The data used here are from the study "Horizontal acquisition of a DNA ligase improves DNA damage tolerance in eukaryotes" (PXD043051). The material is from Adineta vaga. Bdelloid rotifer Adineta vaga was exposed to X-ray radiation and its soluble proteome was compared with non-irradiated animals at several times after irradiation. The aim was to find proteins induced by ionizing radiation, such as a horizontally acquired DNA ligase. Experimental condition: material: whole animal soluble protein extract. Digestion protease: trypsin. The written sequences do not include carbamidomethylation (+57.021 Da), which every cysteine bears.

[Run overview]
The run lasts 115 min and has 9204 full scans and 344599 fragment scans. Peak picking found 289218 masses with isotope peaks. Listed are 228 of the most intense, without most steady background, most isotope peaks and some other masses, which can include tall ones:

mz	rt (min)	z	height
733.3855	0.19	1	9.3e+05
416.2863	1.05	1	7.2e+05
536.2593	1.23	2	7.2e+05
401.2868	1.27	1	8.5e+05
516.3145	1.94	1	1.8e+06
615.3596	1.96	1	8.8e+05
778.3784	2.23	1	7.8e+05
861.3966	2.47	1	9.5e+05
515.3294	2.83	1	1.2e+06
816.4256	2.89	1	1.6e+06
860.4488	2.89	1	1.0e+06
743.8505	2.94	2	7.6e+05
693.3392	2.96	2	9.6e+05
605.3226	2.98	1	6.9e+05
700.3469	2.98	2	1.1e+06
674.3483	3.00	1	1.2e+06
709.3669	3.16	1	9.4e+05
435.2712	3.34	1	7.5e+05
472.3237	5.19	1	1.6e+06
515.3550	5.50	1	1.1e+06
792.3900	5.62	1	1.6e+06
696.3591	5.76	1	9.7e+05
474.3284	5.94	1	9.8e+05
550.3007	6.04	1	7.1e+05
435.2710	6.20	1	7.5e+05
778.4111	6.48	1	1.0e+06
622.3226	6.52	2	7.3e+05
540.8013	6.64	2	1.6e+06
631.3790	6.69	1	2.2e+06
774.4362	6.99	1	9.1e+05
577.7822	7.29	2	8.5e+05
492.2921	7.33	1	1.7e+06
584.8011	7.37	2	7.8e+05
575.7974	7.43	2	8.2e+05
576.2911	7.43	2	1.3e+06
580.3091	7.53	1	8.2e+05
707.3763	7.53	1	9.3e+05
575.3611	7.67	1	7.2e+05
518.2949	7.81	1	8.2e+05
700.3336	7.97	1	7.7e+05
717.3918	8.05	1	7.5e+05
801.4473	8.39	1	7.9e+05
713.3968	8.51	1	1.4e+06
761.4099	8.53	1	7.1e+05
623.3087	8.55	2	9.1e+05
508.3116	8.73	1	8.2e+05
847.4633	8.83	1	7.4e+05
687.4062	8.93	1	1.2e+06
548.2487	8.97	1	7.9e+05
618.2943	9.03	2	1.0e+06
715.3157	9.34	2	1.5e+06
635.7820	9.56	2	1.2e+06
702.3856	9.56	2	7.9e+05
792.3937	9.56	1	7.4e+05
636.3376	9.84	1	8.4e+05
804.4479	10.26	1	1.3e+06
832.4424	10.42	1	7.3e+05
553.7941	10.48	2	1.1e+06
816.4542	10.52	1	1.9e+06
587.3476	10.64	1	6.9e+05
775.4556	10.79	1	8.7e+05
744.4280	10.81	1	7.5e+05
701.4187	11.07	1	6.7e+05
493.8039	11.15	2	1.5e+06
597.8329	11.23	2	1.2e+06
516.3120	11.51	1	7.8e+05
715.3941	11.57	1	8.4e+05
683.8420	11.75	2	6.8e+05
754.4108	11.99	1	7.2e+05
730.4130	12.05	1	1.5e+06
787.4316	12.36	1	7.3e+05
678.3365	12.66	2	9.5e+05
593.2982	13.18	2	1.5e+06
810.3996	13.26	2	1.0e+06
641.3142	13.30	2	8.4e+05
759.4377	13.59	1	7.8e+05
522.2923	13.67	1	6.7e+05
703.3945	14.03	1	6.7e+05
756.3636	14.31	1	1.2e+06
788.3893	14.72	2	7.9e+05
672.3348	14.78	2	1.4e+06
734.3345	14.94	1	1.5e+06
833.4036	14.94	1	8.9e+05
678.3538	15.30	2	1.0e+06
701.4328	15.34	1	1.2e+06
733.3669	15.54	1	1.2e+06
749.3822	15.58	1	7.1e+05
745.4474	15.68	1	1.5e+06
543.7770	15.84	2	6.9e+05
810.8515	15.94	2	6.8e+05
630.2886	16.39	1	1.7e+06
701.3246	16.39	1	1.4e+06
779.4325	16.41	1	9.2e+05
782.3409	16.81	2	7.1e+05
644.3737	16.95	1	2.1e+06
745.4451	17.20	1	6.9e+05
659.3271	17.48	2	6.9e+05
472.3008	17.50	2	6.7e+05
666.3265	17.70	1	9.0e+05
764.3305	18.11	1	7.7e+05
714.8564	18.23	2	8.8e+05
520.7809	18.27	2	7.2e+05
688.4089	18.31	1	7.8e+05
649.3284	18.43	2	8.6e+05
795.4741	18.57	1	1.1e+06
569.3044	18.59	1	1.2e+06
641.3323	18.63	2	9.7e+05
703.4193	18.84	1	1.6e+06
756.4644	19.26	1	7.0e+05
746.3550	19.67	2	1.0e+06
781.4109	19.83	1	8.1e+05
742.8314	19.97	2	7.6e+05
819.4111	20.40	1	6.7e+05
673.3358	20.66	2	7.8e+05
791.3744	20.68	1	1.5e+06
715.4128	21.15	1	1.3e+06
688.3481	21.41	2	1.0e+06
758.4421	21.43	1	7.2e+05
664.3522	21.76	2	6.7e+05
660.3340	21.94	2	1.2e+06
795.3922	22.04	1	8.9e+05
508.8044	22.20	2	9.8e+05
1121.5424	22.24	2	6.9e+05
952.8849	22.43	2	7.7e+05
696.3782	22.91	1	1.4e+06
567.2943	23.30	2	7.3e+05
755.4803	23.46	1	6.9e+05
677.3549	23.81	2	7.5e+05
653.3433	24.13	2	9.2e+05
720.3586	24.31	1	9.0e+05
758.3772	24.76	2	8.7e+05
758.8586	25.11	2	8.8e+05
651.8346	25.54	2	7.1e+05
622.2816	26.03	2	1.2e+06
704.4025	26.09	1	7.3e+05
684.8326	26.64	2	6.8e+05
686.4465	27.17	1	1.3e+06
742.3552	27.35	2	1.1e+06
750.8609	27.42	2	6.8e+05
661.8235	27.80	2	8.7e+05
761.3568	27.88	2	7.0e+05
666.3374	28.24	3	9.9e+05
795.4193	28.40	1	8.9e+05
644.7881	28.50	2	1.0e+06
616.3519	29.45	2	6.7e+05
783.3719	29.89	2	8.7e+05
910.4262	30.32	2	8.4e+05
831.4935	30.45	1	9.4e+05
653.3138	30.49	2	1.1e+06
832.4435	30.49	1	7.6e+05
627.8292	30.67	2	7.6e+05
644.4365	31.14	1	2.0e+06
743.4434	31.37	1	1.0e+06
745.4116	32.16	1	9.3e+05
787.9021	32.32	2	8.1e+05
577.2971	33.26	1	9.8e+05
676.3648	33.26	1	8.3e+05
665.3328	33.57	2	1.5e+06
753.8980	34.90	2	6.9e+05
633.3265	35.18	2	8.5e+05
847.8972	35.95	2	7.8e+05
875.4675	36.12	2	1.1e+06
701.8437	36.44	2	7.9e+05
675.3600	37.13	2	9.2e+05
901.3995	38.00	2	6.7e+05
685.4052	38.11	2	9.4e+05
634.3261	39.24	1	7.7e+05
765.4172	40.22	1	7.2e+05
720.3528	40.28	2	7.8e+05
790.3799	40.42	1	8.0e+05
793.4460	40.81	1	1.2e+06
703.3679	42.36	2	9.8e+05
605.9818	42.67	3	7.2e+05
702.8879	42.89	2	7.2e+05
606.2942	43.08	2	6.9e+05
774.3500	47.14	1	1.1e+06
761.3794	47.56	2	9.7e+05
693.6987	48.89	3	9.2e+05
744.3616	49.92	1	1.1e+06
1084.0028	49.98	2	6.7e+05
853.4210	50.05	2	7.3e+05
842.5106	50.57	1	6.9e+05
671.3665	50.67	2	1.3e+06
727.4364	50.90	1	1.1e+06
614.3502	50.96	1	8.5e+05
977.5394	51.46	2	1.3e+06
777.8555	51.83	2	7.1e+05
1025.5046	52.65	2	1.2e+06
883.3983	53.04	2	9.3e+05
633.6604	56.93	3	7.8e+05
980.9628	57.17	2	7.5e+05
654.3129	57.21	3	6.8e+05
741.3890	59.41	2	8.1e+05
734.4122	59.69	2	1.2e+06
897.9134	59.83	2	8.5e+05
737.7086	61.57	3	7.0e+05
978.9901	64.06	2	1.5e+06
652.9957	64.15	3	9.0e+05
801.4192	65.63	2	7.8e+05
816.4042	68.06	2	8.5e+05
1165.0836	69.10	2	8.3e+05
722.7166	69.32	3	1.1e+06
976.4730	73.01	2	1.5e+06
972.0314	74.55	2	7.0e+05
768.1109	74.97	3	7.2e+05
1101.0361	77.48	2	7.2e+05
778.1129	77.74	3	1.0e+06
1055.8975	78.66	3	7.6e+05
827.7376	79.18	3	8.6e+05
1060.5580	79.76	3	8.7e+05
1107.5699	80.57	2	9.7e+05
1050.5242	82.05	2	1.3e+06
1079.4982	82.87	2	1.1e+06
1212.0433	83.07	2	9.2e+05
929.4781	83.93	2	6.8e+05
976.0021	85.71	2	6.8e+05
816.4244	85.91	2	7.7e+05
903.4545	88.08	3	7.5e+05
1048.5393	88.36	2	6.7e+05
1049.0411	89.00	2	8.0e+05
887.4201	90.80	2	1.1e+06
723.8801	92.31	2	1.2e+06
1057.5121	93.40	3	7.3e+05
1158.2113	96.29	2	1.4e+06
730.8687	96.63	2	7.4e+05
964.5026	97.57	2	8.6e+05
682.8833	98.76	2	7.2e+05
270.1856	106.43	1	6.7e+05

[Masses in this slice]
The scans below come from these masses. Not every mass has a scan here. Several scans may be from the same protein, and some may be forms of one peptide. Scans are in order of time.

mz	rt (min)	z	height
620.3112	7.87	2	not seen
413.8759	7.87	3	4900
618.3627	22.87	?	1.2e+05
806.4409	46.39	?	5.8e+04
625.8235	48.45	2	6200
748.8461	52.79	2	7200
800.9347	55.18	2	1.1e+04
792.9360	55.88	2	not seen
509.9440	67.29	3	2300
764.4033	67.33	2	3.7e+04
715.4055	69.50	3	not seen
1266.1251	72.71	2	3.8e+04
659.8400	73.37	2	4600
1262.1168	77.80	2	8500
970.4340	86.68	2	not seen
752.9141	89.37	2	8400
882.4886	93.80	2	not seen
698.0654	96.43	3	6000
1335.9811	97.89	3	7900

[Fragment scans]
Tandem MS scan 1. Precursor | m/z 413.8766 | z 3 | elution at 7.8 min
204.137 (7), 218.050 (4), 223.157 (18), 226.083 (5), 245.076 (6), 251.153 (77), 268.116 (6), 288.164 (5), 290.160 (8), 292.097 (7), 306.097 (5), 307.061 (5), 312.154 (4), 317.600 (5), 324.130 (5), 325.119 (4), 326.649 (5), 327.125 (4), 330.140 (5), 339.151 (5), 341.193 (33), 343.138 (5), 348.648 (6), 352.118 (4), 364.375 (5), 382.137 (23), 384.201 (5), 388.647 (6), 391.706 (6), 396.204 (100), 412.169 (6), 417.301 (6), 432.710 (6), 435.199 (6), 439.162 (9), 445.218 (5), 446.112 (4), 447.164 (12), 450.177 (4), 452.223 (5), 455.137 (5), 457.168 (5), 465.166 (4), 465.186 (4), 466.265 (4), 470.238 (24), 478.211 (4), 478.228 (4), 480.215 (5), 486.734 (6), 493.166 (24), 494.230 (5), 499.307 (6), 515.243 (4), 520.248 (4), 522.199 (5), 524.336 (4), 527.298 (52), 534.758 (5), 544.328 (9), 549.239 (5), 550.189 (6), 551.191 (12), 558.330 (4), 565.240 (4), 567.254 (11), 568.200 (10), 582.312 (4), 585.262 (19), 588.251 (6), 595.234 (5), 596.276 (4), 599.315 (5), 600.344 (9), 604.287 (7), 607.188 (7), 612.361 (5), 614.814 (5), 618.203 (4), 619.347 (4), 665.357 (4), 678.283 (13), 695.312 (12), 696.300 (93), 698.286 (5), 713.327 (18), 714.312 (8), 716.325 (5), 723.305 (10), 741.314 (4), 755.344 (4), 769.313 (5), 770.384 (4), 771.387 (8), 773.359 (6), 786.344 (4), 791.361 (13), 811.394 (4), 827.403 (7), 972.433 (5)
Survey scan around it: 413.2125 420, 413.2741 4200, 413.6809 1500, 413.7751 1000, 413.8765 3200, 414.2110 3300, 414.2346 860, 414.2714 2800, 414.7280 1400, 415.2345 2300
Shortlist:
1. HLYLQDEHGK	very high, 99%
From: Elongator complex protein 1 (OKA104_LOCUS5640, A0A815GRY6, Adineta steineri)
Fragment matches: 204.137 y2, 341.193 y3, 470.238 y4, 585.262 y5, 713.327 y6, 251.153 b2, 527.298 b4, 770.384 b6, 452.223 y4-H2O, 567.254 y5-H2O, 695.312 y6-H2O, 696.300 y6-NH3, 348.648 y6-NH3^2+, 972.433 y8-NH3, 486.734 y8-NH3^2+, 396.204 b3-H2O, 223.157 a2, 499.307 a4, 245.076 int(DE), 324.130 int(EHG), 382.137 int(DEH), 439.162 int(DEHG)

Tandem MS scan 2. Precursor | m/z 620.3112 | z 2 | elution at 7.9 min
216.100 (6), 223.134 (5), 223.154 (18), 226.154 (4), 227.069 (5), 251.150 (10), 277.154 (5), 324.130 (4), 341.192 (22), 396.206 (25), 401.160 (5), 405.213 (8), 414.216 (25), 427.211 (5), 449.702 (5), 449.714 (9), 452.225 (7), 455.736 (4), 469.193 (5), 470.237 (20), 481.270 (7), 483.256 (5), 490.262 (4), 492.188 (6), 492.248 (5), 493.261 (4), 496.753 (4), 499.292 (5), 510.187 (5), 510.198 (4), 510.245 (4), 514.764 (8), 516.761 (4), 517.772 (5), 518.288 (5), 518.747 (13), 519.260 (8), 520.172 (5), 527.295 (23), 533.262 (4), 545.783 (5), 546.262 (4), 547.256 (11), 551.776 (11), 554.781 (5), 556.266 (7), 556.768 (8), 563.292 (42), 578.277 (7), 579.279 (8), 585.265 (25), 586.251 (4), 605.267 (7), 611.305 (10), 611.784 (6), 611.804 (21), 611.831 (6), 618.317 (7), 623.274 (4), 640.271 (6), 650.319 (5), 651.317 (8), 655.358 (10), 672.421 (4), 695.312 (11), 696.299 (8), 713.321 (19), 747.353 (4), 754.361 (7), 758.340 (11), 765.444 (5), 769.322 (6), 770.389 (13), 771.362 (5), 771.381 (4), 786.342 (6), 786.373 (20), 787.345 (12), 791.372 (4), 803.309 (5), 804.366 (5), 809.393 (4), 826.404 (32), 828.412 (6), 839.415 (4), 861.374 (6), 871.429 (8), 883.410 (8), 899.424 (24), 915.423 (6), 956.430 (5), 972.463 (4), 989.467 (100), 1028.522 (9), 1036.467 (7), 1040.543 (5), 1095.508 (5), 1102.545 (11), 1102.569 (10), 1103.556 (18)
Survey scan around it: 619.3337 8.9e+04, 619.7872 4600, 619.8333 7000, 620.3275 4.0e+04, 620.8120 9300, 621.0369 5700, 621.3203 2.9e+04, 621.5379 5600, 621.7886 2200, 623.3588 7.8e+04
Same neutral mass as scan 1, at another charge and at about the same time. The peaks in common include that scan's b2, b4, b6, y3, y4, y5 and y6.
Shortlist:
1. HLYLQDEHGK	very high, 99%
From: Elongator complex protein 1 (OKA104_LOCUS5640, A0A815GRY6, Adineta steineri)
Fragment matches: 341.192 y3, 470.237 y4, 585.265 y5, 713.321 y6, 826.404 y7, 989.467 y8, 1102.545 y9, 551.776 y9^2+, 251.150 b2, 414.216 b3, 527.295 b4, 655.358 b5, 770.389 b6, 899.424 b7, 1036.467 b8, 518.747 b8^2+, 547.256 b9^2+, 452.225 y4-H2O, 695.312 y6-H2O, 696.299 y6-NH3, 809.393 y7-NH3, 396.206 b3-H2O, 223.154 a2, 871.429 a7, 611.305 p-H2O^2+, 611.804 p-NH3^2+, 277.154 int(LY), 324.130 int(EHG), 405.213 int(YLQ)

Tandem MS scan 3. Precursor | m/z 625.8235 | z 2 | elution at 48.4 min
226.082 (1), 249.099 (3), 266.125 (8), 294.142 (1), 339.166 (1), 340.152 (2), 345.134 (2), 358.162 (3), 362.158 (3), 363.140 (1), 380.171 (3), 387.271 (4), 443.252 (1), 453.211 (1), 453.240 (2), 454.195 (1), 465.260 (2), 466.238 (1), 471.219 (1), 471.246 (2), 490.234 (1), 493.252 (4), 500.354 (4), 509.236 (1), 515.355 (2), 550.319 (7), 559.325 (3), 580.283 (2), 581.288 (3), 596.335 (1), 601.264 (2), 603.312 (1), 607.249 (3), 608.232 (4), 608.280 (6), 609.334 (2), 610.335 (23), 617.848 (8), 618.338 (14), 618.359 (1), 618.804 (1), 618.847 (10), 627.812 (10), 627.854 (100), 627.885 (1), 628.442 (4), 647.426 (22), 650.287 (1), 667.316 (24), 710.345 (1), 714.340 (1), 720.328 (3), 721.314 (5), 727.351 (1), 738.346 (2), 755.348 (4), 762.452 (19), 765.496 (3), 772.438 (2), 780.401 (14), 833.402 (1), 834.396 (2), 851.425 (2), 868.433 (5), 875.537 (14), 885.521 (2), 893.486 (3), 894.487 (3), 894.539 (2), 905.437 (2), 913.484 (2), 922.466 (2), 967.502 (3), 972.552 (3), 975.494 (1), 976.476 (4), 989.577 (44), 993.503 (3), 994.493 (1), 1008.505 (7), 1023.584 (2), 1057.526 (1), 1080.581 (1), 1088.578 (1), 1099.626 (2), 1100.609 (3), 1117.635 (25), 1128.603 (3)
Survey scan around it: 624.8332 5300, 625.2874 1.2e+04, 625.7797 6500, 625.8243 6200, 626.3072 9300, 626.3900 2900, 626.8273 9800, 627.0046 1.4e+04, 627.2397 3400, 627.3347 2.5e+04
Shortlist:
1. ELDLISNQYR	high, 90%
From: Elongator complex protein 1 (OKA104_LOCUS5640, A0A815GRY6, Adineta steineri)
Fragment matches: 466.238 y3, 580.283 y4, 667.316 y5, 780.401 y6, 893.486 y7, 1008.505 y8, 358.162 b3, 471.246 b4, 650.287 y5-NH3, 340.152 b3-H2O, 443.252 a4, 894.487 y7 M+1

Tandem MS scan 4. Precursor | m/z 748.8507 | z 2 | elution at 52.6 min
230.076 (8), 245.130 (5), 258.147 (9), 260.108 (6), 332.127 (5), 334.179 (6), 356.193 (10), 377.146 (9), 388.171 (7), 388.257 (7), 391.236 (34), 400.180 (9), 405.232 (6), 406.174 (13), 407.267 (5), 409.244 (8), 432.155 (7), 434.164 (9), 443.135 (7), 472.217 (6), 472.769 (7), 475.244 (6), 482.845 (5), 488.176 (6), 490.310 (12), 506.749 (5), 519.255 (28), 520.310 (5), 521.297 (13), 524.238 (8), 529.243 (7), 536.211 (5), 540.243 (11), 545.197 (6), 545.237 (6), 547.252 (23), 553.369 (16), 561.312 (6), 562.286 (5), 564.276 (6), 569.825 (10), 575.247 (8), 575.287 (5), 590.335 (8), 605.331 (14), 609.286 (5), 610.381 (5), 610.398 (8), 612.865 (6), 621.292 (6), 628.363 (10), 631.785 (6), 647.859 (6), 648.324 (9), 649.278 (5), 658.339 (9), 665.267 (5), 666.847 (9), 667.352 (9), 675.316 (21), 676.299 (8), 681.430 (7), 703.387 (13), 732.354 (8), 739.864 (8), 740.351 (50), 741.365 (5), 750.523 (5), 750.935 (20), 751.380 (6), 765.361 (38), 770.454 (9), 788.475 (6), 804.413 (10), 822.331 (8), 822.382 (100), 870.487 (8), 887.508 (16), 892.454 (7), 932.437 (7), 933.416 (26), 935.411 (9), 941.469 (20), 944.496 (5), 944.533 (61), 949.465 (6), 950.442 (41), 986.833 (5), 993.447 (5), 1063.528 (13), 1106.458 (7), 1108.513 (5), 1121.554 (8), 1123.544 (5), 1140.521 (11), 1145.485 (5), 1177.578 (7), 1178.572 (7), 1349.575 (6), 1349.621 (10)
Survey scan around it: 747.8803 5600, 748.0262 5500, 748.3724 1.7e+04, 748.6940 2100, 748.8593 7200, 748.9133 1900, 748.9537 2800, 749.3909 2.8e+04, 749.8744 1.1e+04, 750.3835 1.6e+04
Shortlist:
1. FGDGGLQGCDVMLK	very high, 99%
From: Anaphase-promoting complex subunit 2 (EDS130_LOCUS318, A0A813MNF2, Adineta ricciae)
Fragment matches: 391.236 y3, 490.310 y4, 605.331 y5, 765.361 y6, 822.382 y7, 950.442 y8, 1063.528 y9, 1177.578 y11, 1349.621 y13, 377.146 b4, 434.164 b5, 547.252 b6, 675.316 b7, 1106.458 b11, 932.437 y8-H2O, 933.416 y8-NH3, 529.243 b6-H2O, 406.174 a5, 519.255 a6, 230.076 int(GDG), 356.193 int(GGLQ), 432.155 int(GCDV), 1178.572 y11 M+1

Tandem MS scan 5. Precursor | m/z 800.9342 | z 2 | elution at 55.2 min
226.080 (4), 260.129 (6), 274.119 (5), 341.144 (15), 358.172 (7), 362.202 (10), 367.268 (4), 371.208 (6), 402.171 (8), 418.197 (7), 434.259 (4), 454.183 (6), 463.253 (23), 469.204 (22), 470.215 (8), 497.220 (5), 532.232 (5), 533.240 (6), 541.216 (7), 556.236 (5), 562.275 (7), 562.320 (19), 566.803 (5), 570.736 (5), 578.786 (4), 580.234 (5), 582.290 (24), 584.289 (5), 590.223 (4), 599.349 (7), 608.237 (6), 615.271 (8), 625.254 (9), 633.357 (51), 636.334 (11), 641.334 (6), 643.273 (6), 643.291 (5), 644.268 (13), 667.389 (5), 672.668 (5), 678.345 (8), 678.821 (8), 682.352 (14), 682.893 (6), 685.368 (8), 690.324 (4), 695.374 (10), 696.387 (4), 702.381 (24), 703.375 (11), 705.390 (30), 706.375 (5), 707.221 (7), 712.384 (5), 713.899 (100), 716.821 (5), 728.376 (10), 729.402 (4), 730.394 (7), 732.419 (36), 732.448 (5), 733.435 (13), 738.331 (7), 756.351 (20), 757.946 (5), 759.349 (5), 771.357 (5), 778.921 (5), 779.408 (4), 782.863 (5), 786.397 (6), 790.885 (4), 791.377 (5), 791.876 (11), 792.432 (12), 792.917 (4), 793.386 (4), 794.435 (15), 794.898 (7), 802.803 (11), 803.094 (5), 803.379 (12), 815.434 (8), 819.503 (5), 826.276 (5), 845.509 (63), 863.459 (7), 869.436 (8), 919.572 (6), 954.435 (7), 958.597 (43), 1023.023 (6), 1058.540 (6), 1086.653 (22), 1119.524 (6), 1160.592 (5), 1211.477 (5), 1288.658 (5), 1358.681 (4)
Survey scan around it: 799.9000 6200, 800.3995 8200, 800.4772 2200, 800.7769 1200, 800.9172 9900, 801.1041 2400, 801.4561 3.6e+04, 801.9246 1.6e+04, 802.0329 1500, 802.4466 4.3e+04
Shortlist: unknown

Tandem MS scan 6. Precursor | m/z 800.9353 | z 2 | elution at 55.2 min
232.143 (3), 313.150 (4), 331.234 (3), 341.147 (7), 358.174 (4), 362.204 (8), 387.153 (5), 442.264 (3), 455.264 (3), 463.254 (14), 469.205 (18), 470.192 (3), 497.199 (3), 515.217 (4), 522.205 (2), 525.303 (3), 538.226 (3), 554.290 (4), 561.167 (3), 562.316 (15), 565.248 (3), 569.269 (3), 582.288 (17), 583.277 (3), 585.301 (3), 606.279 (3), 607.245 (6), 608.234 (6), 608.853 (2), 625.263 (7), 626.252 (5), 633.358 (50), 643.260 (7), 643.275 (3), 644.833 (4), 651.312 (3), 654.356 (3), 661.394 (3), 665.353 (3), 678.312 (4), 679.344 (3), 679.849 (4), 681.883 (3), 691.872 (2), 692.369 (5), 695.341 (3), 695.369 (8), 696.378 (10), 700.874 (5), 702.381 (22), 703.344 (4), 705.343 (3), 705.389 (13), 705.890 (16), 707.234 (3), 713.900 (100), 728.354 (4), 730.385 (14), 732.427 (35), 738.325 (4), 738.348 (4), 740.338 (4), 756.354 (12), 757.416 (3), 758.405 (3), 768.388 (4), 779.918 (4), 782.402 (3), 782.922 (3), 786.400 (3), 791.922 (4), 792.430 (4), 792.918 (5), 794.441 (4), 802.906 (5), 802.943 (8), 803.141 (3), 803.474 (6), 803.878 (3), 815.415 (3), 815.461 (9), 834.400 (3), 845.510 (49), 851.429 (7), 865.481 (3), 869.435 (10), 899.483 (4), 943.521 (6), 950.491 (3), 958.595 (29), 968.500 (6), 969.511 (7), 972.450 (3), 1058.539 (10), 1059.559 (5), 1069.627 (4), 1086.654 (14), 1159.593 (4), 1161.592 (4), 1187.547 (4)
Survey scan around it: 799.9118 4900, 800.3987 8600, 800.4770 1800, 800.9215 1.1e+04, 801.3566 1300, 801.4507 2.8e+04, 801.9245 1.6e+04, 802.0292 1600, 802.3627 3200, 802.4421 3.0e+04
Shortlist: none found

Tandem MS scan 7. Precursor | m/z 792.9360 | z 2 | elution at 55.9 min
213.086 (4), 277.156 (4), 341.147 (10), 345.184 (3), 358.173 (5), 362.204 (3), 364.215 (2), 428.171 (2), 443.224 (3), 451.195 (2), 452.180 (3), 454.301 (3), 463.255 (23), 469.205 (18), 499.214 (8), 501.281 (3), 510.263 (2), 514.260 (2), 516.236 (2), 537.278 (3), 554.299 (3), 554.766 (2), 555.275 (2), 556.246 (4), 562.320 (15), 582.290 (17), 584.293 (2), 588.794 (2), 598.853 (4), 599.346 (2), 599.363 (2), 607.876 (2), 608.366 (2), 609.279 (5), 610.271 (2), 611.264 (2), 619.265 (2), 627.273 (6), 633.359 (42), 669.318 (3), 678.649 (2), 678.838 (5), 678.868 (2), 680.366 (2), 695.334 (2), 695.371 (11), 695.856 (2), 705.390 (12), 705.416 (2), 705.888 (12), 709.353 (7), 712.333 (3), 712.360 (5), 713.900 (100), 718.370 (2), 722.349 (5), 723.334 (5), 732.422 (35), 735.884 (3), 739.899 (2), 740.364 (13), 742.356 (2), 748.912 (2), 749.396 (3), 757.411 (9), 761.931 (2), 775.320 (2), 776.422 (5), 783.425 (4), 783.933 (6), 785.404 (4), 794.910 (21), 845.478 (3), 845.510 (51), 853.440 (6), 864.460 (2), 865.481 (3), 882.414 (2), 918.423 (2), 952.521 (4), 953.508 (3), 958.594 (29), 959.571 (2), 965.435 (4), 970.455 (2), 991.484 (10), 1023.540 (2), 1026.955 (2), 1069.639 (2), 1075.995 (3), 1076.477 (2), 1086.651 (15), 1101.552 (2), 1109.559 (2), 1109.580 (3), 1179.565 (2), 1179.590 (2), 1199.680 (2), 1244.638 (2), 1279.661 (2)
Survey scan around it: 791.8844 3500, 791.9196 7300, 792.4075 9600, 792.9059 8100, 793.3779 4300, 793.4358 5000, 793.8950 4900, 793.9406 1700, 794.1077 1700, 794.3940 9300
Shortlist:
1. ASPDQQILVAVTNTK	very high, 99%
From: a variant or close relative of Elongator complex protein 1 (OKA104_LOCUS5640, A0A815GRY6, Adineta steineri)
Fragment matches: 362.204 y3, 463.255 y4, 562.320 y5, 633.359 y6, 732.422 y7, 845.510 y8, 958.594 y9, 1086.651 y10, 713.900 y13^2+, 757.411 y14^2+, 499.214 b5, 627.273 b6, 740.364 b7, 853.440 b8, 952.521 b9, 1023.540 b10, 1069.639 y10-NH3, 598.853 y11-H2O^2+, 599.346 y11-NH3^2+, 705.390 y13-NH3^2+, 748.912 y14-NH3^2+, 722.349 b7-H2O, 723.334 b7-NH3, 712.360 a7, 783.933 p-H2O^2+, 213.086 int(PD), 341.147 int(PDQ), 454.301 int(QILV), 469.205 int(PDQQ), 582.290 int(PDQQI), 695.371 int(PDQQIL), 705.888 y13-NH3^2+ M+1

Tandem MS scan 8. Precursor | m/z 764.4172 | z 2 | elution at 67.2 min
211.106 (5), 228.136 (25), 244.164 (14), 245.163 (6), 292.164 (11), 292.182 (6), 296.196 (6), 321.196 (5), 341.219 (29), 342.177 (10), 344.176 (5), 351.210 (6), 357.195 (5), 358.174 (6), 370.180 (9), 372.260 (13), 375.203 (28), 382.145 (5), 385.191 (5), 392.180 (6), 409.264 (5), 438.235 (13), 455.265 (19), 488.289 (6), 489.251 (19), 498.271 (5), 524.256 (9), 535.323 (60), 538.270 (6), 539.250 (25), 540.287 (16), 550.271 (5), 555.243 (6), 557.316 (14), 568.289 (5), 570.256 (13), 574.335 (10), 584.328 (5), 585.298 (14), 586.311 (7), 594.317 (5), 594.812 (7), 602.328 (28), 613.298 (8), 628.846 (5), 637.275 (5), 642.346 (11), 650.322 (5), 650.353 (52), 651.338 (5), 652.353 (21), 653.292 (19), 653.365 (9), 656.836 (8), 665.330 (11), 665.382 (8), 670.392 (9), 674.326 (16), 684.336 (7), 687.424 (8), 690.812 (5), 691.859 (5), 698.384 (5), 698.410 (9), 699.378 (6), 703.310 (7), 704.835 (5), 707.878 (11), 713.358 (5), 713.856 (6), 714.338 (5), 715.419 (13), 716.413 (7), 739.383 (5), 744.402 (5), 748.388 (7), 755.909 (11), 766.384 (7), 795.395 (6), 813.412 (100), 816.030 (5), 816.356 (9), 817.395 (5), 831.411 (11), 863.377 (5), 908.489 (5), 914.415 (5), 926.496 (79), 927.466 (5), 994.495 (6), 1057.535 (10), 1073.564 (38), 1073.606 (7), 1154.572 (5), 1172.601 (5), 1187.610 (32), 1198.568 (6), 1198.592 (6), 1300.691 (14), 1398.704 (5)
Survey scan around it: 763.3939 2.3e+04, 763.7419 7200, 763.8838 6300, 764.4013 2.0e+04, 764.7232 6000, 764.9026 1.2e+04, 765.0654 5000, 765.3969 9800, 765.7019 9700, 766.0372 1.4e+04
Shortlist:
1. LNLNFLYDYKPK	very high, 99%
From: Elongator complex protein 1 (OKA104_LOCUS5640, A0A815GRY6, Adineta steineri)
Fragment matches: 244.164 y2, 372.260 y3, 535.323 y4, 650.353 y5, 813.412 y6, 926.496 y7, 1073.564 y8, 1187.610 y9, 594.317 y9^2+, 1300.691 y10, 707.878 y11^2+, 228.136 b2, 341.219 b3, 455.265 b4, 602.328 b5, 715.419 b6, 795.395 y6-H2O, 908.489 y7-H2O, 642.346 y10-NH3^2+, 211.106 b2-NH3, 438.235 b4-NH3, 584.328 b5-H2O, 585.298 b5-NH3, 698.384 b6-NH3, 574.335 a5, 755.909 p-NH3^2+, 292.164 int(YK), 342.177 int(NLN), 375.203 int(LNF), 392.180 int(LYD), 488.289 int(LNFL), 538.270 int(NFLY), 539.250 int(FLYD), 555.243 int(LYDY), 570.256 int(YDYK)

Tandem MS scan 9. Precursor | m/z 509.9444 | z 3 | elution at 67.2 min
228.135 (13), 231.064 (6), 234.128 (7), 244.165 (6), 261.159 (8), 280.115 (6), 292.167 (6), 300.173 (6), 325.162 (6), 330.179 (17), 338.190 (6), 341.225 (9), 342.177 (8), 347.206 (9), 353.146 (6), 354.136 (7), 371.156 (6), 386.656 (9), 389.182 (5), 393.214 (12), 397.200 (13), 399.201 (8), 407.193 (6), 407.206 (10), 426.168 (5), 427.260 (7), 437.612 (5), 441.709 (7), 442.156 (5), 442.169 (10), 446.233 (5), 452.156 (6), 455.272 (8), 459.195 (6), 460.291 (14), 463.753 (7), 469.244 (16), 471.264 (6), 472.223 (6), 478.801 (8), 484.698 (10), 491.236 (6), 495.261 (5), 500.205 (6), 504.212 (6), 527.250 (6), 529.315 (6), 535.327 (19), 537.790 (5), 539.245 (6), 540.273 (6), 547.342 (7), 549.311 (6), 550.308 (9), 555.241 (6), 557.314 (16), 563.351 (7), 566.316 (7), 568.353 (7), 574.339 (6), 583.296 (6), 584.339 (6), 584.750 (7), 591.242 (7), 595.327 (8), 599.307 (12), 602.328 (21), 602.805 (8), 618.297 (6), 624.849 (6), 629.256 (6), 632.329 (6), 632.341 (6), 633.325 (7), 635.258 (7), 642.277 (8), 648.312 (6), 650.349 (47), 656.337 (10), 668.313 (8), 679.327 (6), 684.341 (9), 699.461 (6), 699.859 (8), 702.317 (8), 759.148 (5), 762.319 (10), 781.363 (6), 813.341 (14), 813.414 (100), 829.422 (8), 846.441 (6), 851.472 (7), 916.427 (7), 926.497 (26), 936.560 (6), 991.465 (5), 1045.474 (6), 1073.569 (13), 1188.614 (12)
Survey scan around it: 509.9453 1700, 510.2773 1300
Same neutral mass as scan 8, at another charge and at about the same time. Shared peaks include scan 8's b3, b5, y2, y4, y5, y6, y7 and y8.
Shortlist:
1. LNLNFLYDYKPK	very high, 99%
From: Elongator complex protein 1 (OKA104_LOCUS5640, A0A815GRY6, Adineta steineri)
Fragment matches: 244.165 y2, 535.327 y4, 650.349 y5, 813.414 y6, 407.206 y6^2+, 926.497 y7, 463.753 y7^2+, 1073.569 y8, 228.135 b2, 341.225 b3, 602.328 b5, 632.341 y5-H2O, 633.325 y5-NH3, 574.339 a5, 342.177 int(NLN), 407.193 int(DYK), 555.241 int(LYDY)

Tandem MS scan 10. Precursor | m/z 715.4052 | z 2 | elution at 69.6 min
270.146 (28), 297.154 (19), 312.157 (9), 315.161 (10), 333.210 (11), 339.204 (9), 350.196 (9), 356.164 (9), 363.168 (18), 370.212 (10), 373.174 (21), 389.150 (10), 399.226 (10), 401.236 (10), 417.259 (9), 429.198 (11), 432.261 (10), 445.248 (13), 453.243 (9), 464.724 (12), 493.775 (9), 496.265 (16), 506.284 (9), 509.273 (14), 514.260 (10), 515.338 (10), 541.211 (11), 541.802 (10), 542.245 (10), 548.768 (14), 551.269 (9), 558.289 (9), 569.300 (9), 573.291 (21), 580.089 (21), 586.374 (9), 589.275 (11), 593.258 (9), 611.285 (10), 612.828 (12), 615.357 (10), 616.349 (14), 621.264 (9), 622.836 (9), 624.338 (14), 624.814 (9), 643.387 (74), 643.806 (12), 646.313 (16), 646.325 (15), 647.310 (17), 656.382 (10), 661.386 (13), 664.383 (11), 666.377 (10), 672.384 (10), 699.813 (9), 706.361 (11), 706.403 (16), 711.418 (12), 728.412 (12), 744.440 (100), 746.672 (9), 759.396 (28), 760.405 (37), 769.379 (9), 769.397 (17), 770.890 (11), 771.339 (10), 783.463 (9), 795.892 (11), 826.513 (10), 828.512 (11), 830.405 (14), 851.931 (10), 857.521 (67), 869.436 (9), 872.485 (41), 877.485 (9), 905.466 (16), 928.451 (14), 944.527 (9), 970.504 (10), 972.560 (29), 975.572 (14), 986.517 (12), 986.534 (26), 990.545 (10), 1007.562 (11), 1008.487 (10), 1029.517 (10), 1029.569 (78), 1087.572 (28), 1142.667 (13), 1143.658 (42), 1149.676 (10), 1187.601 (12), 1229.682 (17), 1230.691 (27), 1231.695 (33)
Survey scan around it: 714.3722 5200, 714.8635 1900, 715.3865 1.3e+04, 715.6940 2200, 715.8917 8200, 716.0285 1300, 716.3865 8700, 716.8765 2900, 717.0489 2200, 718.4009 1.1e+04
Shortlist:
1. TVSLGDLTGANLVR[+14.0157]	high, 85%
From: Elongator complex protein 1 (OKA104_LOCUS5640, A0A815GRY6, Adineta steineri)
Fragment matches: 515.338 y4, 586.374 y5, 643.387 y6, 744.440 y7, 857.521 y8, 972.560 y9, 1029.569 y10, 1142.667 y11, 1229.682 y12, 615.357 y12^2+, 401.236 b4, 573.291 b6, 1029.517 b11, 506.284 y10-H2O^2+, 270.146 b3-H2O, 769.397 b8-H2O, 706.403 p-H2O^2+, 373.174 int(SLGD), 399.226 int(LGDL)

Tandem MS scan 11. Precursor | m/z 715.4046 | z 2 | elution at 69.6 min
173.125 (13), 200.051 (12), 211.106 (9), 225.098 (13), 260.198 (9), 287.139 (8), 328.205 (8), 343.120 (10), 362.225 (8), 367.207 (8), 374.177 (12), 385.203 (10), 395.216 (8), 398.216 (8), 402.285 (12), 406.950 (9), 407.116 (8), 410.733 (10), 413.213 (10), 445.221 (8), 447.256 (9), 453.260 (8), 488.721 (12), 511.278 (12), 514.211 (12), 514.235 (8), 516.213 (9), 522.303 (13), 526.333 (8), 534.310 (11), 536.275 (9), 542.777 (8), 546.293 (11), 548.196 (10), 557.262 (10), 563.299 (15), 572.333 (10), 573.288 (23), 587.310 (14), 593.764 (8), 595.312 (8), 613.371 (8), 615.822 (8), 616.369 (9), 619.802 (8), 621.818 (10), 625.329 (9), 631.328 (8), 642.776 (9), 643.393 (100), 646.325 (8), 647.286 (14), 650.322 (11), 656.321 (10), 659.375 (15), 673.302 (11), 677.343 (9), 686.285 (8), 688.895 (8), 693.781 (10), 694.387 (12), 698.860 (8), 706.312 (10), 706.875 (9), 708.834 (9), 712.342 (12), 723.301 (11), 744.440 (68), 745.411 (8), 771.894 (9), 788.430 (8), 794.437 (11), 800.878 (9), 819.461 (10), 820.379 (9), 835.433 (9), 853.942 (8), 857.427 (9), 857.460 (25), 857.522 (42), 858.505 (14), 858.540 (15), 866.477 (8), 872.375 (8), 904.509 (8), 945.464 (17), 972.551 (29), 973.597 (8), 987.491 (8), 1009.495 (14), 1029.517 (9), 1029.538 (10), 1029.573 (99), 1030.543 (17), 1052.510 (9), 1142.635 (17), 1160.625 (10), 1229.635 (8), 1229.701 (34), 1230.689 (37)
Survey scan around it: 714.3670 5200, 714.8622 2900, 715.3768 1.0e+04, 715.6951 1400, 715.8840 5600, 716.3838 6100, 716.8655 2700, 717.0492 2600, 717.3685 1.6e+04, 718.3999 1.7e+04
The same precursor as scan 10 and at about the same time. The peaks in common include scan 10's b6, b11, y6, y7, y8, y9, y10 and y12.
Shortlist:
1. TVSLGDLTGANLVR[+14.0157]	moderate, 80%
From: Elongator complex protein 1 (OKA104_LOCUS5640, A0A815GRY6, Adineta steineri), if the peptide is right
Fragment matches: 643.393 y6, 744.440 y7, 857.522 y8, 972.551 y9, 1029.573 y10, 1142.635 y11, 1229.701 y12, 573.288 b6, 1029.517 b11, 173.125 a2

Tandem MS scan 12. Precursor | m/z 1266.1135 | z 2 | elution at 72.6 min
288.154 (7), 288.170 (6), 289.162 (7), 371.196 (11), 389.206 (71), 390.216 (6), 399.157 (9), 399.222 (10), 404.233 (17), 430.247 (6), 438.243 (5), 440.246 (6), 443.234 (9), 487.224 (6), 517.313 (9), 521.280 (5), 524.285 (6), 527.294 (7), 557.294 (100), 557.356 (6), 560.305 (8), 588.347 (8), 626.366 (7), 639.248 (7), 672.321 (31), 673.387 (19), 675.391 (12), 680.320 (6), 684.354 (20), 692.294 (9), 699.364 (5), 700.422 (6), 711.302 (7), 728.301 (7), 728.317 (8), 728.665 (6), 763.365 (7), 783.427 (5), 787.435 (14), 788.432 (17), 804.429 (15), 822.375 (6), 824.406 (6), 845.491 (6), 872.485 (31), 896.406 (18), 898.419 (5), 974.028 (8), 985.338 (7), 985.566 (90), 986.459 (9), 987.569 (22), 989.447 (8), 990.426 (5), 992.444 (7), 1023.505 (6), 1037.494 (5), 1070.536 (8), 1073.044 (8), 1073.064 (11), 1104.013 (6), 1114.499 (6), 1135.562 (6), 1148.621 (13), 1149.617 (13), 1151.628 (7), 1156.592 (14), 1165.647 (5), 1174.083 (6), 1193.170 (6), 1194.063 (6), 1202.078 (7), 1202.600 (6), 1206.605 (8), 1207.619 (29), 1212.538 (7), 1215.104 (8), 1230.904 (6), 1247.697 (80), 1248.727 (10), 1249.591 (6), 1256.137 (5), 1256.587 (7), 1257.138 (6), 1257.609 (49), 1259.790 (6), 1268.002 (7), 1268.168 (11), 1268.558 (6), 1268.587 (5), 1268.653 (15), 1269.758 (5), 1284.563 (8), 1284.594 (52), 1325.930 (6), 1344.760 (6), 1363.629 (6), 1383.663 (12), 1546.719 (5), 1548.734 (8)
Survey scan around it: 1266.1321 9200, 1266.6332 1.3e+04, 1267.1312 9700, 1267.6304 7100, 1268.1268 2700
Shortlist:
1. QGQLQSTNESPLNGCIESAIAWK	high, 90%
From: Elongator complex protein 1 (OKA104_LOCUS5640, A0A815GRY6, Adineta steineri)
Fragment matches: 404.233 y3, 517.313 y4, 588.347 y5, 675.391 y6, 804.429 y7, 1202.078 y22^2+, 986.459 b9, 1257.609 p-NH3^2+

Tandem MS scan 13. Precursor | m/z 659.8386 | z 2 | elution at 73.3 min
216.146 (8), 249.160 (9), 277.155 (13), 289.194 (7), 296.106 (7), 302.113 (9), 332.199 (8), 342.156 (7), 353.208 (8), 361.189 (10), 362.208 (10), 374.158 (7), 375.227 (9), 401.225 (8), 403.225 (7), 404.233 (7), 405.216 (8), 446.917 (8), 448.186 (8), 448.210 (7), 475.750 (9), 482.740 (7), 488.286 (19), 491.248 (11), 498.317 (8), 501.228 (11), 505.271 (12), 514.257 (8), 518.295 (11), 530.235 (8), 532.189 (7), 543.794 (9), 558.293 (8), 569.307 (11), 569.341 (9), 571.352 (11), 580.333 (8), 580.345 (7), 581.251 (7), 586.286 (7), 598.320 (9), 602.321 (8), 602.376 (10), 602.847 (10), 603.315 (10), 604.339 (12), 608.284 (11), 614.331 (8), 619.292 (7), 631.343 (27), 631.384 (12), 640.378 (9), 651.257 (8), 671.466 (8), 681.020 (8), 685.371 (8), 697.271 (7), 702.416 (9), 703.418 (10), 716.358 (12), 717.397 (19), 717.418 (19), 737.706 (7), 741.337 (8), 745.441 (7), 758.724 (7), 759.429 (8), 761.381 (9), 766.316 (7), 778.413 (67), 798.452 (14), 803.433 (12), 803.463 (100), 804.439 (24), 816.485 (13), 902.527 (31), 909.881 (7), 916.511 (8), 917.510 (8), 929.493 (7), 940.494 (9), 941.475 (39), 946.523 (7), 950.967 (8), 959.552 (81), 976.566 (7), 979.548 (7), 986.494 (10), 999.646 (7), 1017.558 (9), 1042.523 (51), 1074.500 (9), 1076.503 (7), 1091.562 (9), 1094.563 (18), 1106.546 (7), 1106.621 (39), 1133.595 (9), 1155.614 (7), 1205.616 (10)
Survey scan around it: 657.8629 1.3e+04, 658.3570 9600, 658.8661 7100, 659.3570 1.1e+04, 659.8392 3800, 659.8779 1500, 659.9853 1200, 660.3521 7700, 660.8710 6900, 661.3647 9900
Shortlist:
1. YLTYFIDIDR	high, 95%
From: Elongator complex protein 1 (OKA104_LOCUS5640, A0A815GRY6, Adineta steineri)
Fragment matches: 403.225 y3, 631.343 y5, 778.413 y6, 941.475 y7, 1042.523 y8, 1155.614 y9, 277.155 b2, 501.228 y4-NH3, 761.381 y6-NH3, 569.307 y9-H2O^2+, 249.160 a2

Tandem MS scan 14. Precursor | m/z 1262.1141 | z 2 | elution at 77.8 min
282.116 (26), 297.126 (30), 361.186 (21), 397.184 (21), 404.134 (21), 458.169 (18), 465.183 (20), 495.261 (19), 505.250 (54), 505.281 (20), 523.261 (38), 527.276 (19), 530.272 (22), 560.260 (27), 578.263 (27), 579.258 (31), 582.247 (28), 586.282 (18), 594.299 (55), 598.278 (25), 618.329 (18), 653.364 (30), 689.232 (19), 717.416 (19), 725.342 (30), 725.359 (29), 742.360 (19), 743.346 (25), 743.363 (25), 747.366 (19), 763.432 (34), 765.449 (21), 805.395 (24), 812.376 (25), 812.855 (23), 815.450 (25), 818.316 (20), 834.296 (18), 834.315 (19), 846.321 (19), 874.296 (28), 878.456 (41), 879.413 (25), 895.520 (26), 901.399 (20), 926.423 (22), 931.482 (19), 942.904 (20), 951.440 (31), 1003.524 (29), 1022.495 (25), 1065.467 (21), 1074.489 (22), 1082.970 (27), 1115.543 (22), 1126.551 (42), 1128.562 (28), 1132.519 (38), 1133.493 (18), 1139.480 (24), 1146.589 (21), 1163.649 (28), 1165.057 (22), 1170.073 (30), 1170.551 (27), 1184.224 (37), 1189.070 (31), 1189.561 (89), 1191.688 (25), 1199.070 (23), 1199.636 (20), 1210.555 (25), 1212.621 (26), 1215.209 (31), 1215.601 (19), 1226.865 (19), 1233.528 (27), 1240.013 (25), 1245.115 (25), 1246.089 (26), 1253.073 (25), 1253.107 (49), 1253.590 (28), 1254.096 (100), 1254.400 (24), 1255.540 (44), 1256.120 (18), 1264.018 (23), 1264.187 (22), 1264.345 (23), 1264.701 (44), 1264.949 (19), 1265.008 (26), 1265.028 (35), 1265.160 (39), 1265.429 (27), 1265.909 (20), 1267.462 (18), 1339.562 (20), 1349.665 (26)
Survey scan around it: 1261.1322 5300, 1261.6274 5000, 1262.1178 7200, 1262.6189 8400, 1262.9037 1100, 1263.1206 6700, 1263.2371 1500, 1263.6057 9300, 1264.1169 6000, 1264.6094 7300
Shortlist: no reliable match

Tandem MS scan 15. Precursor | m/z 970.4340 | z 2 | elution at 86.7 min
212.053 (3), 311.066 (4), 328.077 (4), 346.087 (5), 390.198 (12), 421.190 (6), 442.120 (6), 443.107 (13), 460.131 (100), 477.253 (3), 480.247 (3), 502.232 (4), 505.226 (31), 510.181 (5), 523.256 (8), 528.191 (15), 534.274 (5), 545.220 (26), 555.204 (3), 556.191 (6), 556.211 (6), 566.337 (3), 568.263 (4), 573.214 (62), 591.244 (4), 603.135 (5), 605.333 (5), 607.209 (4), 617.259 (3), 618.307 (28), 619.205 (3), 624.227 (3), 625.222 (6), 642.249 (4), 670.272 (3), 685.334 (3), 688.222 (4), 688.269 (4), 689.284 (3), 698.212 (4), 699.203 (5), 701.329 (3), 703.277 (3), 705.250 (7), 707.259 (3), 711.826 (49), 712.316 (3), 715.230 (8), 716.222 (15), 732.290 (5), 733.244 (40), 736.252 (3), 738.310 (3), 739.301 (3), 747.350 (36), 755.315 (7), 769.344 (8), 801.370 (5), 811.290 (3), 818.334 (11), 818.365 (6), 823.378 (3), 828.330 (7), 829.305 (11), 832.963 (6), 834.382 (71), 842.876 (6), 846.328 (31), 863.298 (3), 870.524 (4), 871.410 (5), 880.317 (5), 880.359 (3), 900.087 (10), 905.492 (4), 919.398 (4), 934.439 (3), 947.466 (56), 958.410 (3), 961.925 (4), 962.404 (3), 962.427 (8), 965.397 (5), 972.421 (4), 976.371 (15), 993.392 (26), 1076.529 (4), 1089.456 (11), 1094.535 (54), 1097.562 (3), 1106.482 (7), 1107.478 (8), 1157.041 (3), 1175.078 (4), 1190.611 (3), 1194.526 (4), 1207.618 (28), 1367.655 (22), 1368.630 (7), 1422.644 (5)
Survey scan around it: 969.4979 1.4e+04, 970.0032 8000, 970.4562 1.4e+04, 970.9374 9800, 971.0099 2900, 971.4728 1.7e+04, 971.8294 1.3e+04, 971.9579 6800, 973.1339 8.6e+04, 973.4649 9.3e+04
Shortlist:
1. NDDDICLFLSEIDNEK	very high, 99%
From: Elongator complex protein 1 (OKA104_LOCUS5640, A0A815GRY6, Adineta steineri)
Fragment matches: 390.198 y3, 505.226 y4, 618.307 y5, 747.350 y6, 834.382 y7, 947.466 y8, 1094.535 y9, 1207.618 y10, 1367.655 y11, 460.131 b4, 573.214 b5, 733.244 b6, 846.328 b7, 993.392 b8, 1106.482 b9, 1076.529 y9-H2O, 328.077 b3-NH3, 442.120 b4-H2O, 443.107 b4-NH3, 555.204 b5-H2O, 556.191 b5-NH3, 715.230 b6-H2O, 716.222 b6-NH3, 829.305 b7-NH3, 976.371 b8-NH3, 1089.456 b9-NH3, 545.220 a5, 705.250 a6, 818.334 a7, 965.397 a8, 961.925 p-NH3^2+, 346.087 int(DDD), 421.190 int(CLF), 502.232 int(DICL), 534.274 int(ICLF), 962.427 p-NH3^2+ M+1, 1107.478 b9 M+1

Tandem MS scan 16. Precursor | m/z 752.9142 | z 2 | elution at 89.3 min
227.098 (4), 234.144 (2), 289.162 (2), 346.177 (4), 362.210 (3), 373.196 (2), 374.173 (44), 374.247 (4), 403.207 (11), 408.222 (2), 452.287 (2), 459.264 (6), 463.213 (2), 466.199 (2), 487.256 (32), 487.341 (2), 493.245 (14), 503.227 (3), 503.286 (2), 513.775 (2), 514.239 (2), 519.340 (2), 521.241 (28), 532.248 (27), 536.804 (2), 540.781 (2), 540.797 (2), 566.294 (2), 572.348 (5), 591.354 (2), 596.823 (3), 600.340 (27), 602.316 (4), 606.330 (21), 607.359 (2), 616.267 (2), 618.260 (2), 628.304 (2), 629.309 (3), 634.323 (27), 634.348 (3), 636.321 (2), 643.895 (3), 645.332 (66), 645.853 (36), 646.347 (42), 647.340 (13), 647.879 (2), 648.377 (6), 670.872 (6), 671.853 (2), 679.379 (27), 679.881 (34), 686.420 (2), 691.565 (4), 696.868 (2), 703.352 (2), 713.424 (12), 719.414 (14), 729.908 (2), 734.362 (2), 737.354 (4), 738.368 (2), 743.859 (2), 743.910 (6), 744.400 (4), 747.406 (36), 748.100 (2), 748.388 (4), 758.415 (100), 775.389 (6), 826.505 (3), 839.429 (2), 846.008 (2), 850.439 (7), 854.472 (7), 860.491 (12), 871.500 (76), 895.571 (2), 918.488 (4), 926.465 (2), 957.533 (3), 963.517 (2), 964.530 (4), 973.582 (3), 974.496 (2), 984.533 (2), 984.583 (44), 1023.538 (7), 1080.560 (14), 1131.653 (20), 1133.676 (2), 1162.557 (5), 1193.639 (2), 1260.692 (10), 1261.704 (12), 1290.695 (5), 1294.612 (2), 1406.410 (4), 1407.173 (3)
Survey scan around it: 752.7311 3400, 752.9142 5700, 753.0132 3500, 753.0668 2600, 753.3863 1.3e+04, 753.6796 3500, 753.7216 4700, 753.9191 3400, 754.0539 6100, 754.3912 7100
Shortlist: no reliable match

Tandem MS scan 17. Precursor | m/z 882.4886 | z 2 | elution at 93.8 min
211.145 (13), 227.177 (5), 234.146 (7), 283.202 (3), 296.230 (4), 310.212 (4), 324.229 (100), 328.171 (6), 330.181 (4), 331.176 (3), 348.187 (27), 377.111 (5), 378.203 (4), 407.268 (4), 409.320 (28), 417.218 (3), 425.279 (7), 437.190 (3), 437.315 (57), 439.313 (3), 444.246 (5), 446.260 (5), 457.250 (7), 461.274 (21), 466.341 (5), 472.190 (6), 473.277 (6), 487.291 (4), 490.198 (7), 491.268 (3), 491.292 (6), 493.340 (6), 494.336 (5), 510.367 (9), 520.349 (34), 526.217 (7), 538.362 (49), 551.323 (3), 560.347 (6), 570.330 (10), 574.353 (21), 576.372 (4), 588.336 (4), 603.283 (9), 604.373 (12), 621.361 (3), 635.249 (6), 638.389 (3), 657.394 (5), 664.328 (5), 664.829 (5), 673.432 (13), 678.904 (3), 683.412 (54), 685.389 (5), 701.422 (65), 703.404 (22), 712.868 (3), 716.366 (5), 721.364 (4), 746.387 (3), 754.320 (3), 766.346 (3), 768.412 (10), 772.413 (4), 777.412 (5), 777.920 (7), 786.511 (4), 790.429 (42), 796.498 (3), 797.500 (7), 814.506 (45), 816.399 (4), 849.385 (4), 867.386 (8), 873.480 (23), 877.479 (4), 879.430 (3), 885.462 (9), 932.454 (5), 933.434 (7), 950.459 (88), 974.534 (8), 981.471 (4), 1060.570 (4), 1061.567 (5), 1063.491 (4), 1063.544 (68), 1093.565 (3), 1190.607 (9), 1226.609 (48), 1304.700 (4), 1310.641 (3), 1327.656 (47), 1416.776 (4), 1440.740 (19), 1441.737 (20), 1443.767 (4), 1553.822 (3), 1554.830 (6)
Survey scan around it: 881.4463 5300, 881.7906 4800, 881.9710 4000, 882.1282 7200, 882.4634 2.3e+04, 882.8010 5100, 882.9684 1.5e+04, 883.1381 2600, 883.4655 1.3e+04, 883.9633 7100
Shortlist:
1. PLLLTYICSELLNSK	very high, 99%
From: Elongator complex protein 1 (OKA104_LOCUS5640, A0A815GRY6, Adineta steineri)
Fragment matches: 234.146 y2, 348.187 y3, 461.274 y4, 574.353 y5, 703.404 y6, 790.429 y7, 950.459 y8, 1063.544 y9, 1226.609 y10, 1327.656 y11, 664.328 y11^2+, 1440.740 y12, 1553.822 y13, 777.412 y13^2+, 211.145 b2, 324.229 b3, 437.315 b4, 538.362 b5, 701.422 b6, 814.506 b7, 974.534 b8, 1061.567 b9, 1190.607 b10, 1416.776 b12, 330.181 y3-H2O, 444.246 y4-NH3, 685.389 y6-H2O, 772.413 y7-H2O, 932.454 y8-H2O, 933.434 y8-NH3, 1310.641 y11-NH3, 768.412 y13-H2O^2+, 520.349 b5-H2O, 683.412 b6-H2O, 796.498 b7-H2O, 296.230 a3, 409.320 a4, 510.367 a5, 786.511 a7, 873.480 p-H2O^2+, 227.177 int(LL), 377.111 int(CSE), 378.203 int(LTY), 490.198 int(ICSE), 664.829 y11^2+ M+1, 777.920 y13^2+ M+1, 1441.737 y12 M+1, 1554.830 y13 M+1

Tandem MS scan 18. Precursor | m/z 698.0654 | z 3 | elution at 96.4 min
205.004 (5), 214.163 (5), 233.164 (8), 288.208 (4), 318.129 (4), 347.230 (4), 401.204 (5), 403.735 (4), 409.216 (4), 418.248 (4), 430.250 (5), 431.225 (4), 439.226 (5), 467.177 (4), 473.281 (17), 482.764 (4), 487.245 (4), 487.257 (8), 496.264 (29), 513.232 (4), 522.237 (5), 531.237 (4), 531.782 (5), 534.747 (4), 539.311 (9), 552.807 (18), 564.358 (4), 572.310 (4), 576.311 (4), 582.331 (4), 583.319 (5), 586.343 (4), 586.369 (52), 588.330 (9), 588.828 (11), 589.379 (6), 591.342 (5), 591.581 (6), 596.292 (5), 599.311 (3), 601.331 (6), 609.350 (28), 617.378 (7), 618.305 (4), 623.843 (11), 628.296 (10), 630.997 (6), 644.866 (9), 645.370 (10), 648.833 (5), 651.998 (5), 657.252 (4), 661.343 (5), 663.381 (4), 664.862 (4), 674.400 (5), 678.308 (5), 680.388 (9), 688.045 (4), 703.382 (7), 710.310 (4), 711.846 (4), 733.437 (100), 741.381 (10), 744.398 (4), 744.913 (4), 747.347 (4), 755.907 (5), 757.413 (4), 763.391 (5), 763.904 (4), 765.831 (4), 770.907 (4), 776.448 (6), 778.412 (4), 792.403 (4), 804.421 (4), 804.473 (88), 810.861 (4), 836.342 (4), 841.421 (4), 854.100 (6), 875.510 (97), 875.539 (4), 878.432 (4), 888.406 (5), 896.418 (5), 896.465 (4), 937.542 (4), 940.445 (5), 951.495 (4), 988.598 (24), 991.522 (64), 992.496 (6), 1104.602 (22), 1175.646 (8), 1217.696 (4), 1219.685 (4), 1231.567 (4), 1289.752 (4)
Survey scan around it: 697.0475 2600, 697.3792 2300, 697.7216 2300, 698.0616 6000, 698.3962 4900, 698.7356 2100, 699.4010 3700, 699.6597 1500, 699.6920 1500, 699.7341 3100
Shortlist:
1. LLHPGVGTTDILAAFINAIR	very high, 99%
From: Anaphase-promoting complex subunit 2 (EDS130_LOCUS318, A0A813MNF2, Adineta ricciae)
Fragment matches: 288.208 y2, 473.281 y4, 586.369 y5, 733.437 y6, 804.473 y7, 875.510 y8, 988.598 y9, 617.378 b6, 674.400 b7, 991.522 b10, 496.264 b10^2+, 1104.602 b11, 552.807 b11^2+, 1217.696 b12, 609.350 b12^2+, 644.866 b13^2+, 680.388 b14^2+, 487.257 b10-H2O^2+, 744.913 b15-H2O^2+, 589.379 a6, 318.129 int(TTD), 645.370 b13^2+ M+1

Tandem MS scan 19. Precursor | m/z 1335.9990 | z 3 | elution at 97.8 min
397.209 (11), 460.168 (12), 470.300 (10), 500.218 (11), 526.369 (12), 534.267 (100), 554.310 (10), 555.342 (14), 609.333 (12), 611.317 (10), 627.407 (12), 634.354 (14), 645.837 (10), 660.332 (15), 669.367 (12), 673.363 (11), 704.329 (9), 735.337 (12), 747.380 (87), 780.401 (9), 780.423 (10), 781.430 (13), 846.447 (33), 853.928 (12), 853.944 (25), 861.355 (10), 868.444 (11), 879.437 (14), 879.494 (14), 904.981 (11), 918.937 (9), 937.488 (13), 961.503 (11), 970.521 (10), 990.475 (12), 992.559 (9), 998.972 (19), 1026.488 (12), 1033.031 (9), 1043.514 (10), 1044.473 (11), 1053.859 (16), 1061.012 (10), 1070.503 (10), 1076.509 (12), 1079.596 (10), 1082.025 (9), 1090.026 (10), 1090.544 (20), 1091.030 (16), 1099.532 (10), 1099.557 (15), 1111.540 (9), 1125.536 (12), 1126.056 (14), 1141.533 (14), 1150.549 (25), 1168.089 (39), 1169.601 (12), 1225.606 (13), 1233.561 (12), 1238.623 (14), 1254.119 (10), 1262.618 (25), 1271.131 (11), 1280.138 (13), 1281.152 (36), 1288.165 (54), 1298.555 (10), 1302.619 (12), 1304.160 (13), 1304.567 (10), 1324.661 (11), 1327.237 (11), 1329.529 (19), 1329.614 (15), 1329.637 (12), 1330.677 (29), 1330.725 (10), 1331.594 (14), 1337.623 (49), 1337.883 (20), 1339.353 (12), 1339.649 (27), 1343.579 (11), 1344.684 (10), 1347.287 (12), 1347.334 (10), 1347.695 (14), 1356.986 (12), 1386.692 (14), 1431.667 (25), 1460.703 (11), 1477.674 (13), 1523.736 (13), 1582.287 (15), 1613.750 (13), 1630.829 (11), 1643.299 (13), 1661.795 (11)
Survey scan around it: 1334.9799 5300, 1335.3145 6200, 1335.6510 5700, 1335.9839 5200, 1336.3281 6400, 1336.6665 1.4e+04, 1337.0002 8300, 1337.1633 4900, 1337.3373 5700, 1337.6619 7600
Shortlist:
1. VLLLSTHSDYDPISETILDTNEFGEQQLVNVGWGSK selected as M+1	high, 85%
From: a variant or close relative of Elongator complex protein 1 (OKA104_LOCUS5640, A0A815GRY6, Adineta steineri)
Fragment matches: 534.267 y5, 747.380 y7, 846.447 y8, 1344.684 y12, 1061.012 y19^2+, 1168.089 y21^2+, 526.369 b5, 627.407 b6, 1302.619 b23^2+, 1523.736 b27^2+, 1386.692 b25-H2O^2+, 1329.637 p-H2O^3+, 460.168 int(DTNE)

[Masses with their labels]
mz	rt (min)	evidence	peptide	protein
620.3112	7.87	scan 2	HLYLQDEHGK	Elongator complex protein 1 (A0A815GRY6)
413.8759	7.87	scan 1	HLYLQDEHGK	Elongator complex protein 1 (A0A815GRY6)
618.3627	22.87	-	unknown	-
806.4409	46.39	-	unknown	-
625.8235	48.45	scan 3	ELDLISNQYR	Elongator complex protein 1 (A0A815GRY6)
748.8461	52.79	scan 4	FGDGGLQGCDVMLK	Anaphase-promoting complex subunit 2 (A0A813MNF2)
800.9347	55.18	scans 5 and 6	unknown	-
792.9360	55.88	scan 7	ASPDQQILVAVTNTK	a variant or close relative of Elongator complex protein 1 (A0A815GRY6)
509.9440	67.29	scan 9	LNLNFLYDYKPK	Elongator complex protein 1 (A0A815GRY6)
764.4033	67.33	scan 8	LNLNFLYDYKPK	Elongator complex protein 1 (A0A815GRY6)
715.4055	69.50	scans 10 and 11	TVSLGDLTGANLVR[+14.0157]	Elongator complex protein 1 (A0A815GRY6)
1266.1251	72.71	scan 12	QGQLQSTNESPLNGCIESAIAWK	Elongator complex protein 1 (A0A815GRY6)
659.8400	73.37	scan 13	YLTYFIDIDR	Elongator complex protein 1 (A0A815GRY6)
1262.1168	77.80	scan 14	unknown	-
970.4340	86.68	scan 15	NDDDICLFLSEIDNEK	Elongator complex protein 1 (A0A815GRY6)
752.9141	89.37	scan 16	unknown	-
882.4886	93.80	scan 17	PLLLTYICSELLNSK	Elongator complex protein 1 (A0A815GRY6)
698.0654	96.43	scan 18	LLHPGVGTTDILAAFINAIR	Anaphase-promoting complex subunit 2 (A0A813MNF2)
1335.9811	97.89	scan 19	VLLLSTHSDYDPISETILDTNEFGEQQLVNVGWGSK selected as M+1	a variant or close relative of Elongator complex protein 1 (A0A815GRY6)

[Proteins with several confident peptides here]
- Scans 1, 2, 3, 7, 8, 9, 10, 12, 13, 15, 17 and 19: 10 peptides of Elongator complex protein 1 (OKA104_LOCUS5640, A0A815GRY6, Adineta steineri) or of its close relatives. Scan 11 may belong here too.
- Scans 4 and 18: 2 peptides of Anaphase-promoting complex subunit 2 (EDS130_LOCUS318, A0A813MNF2, Adineta ricciae). These scans cover residues 327-346 and 487-500 of its 781 residues.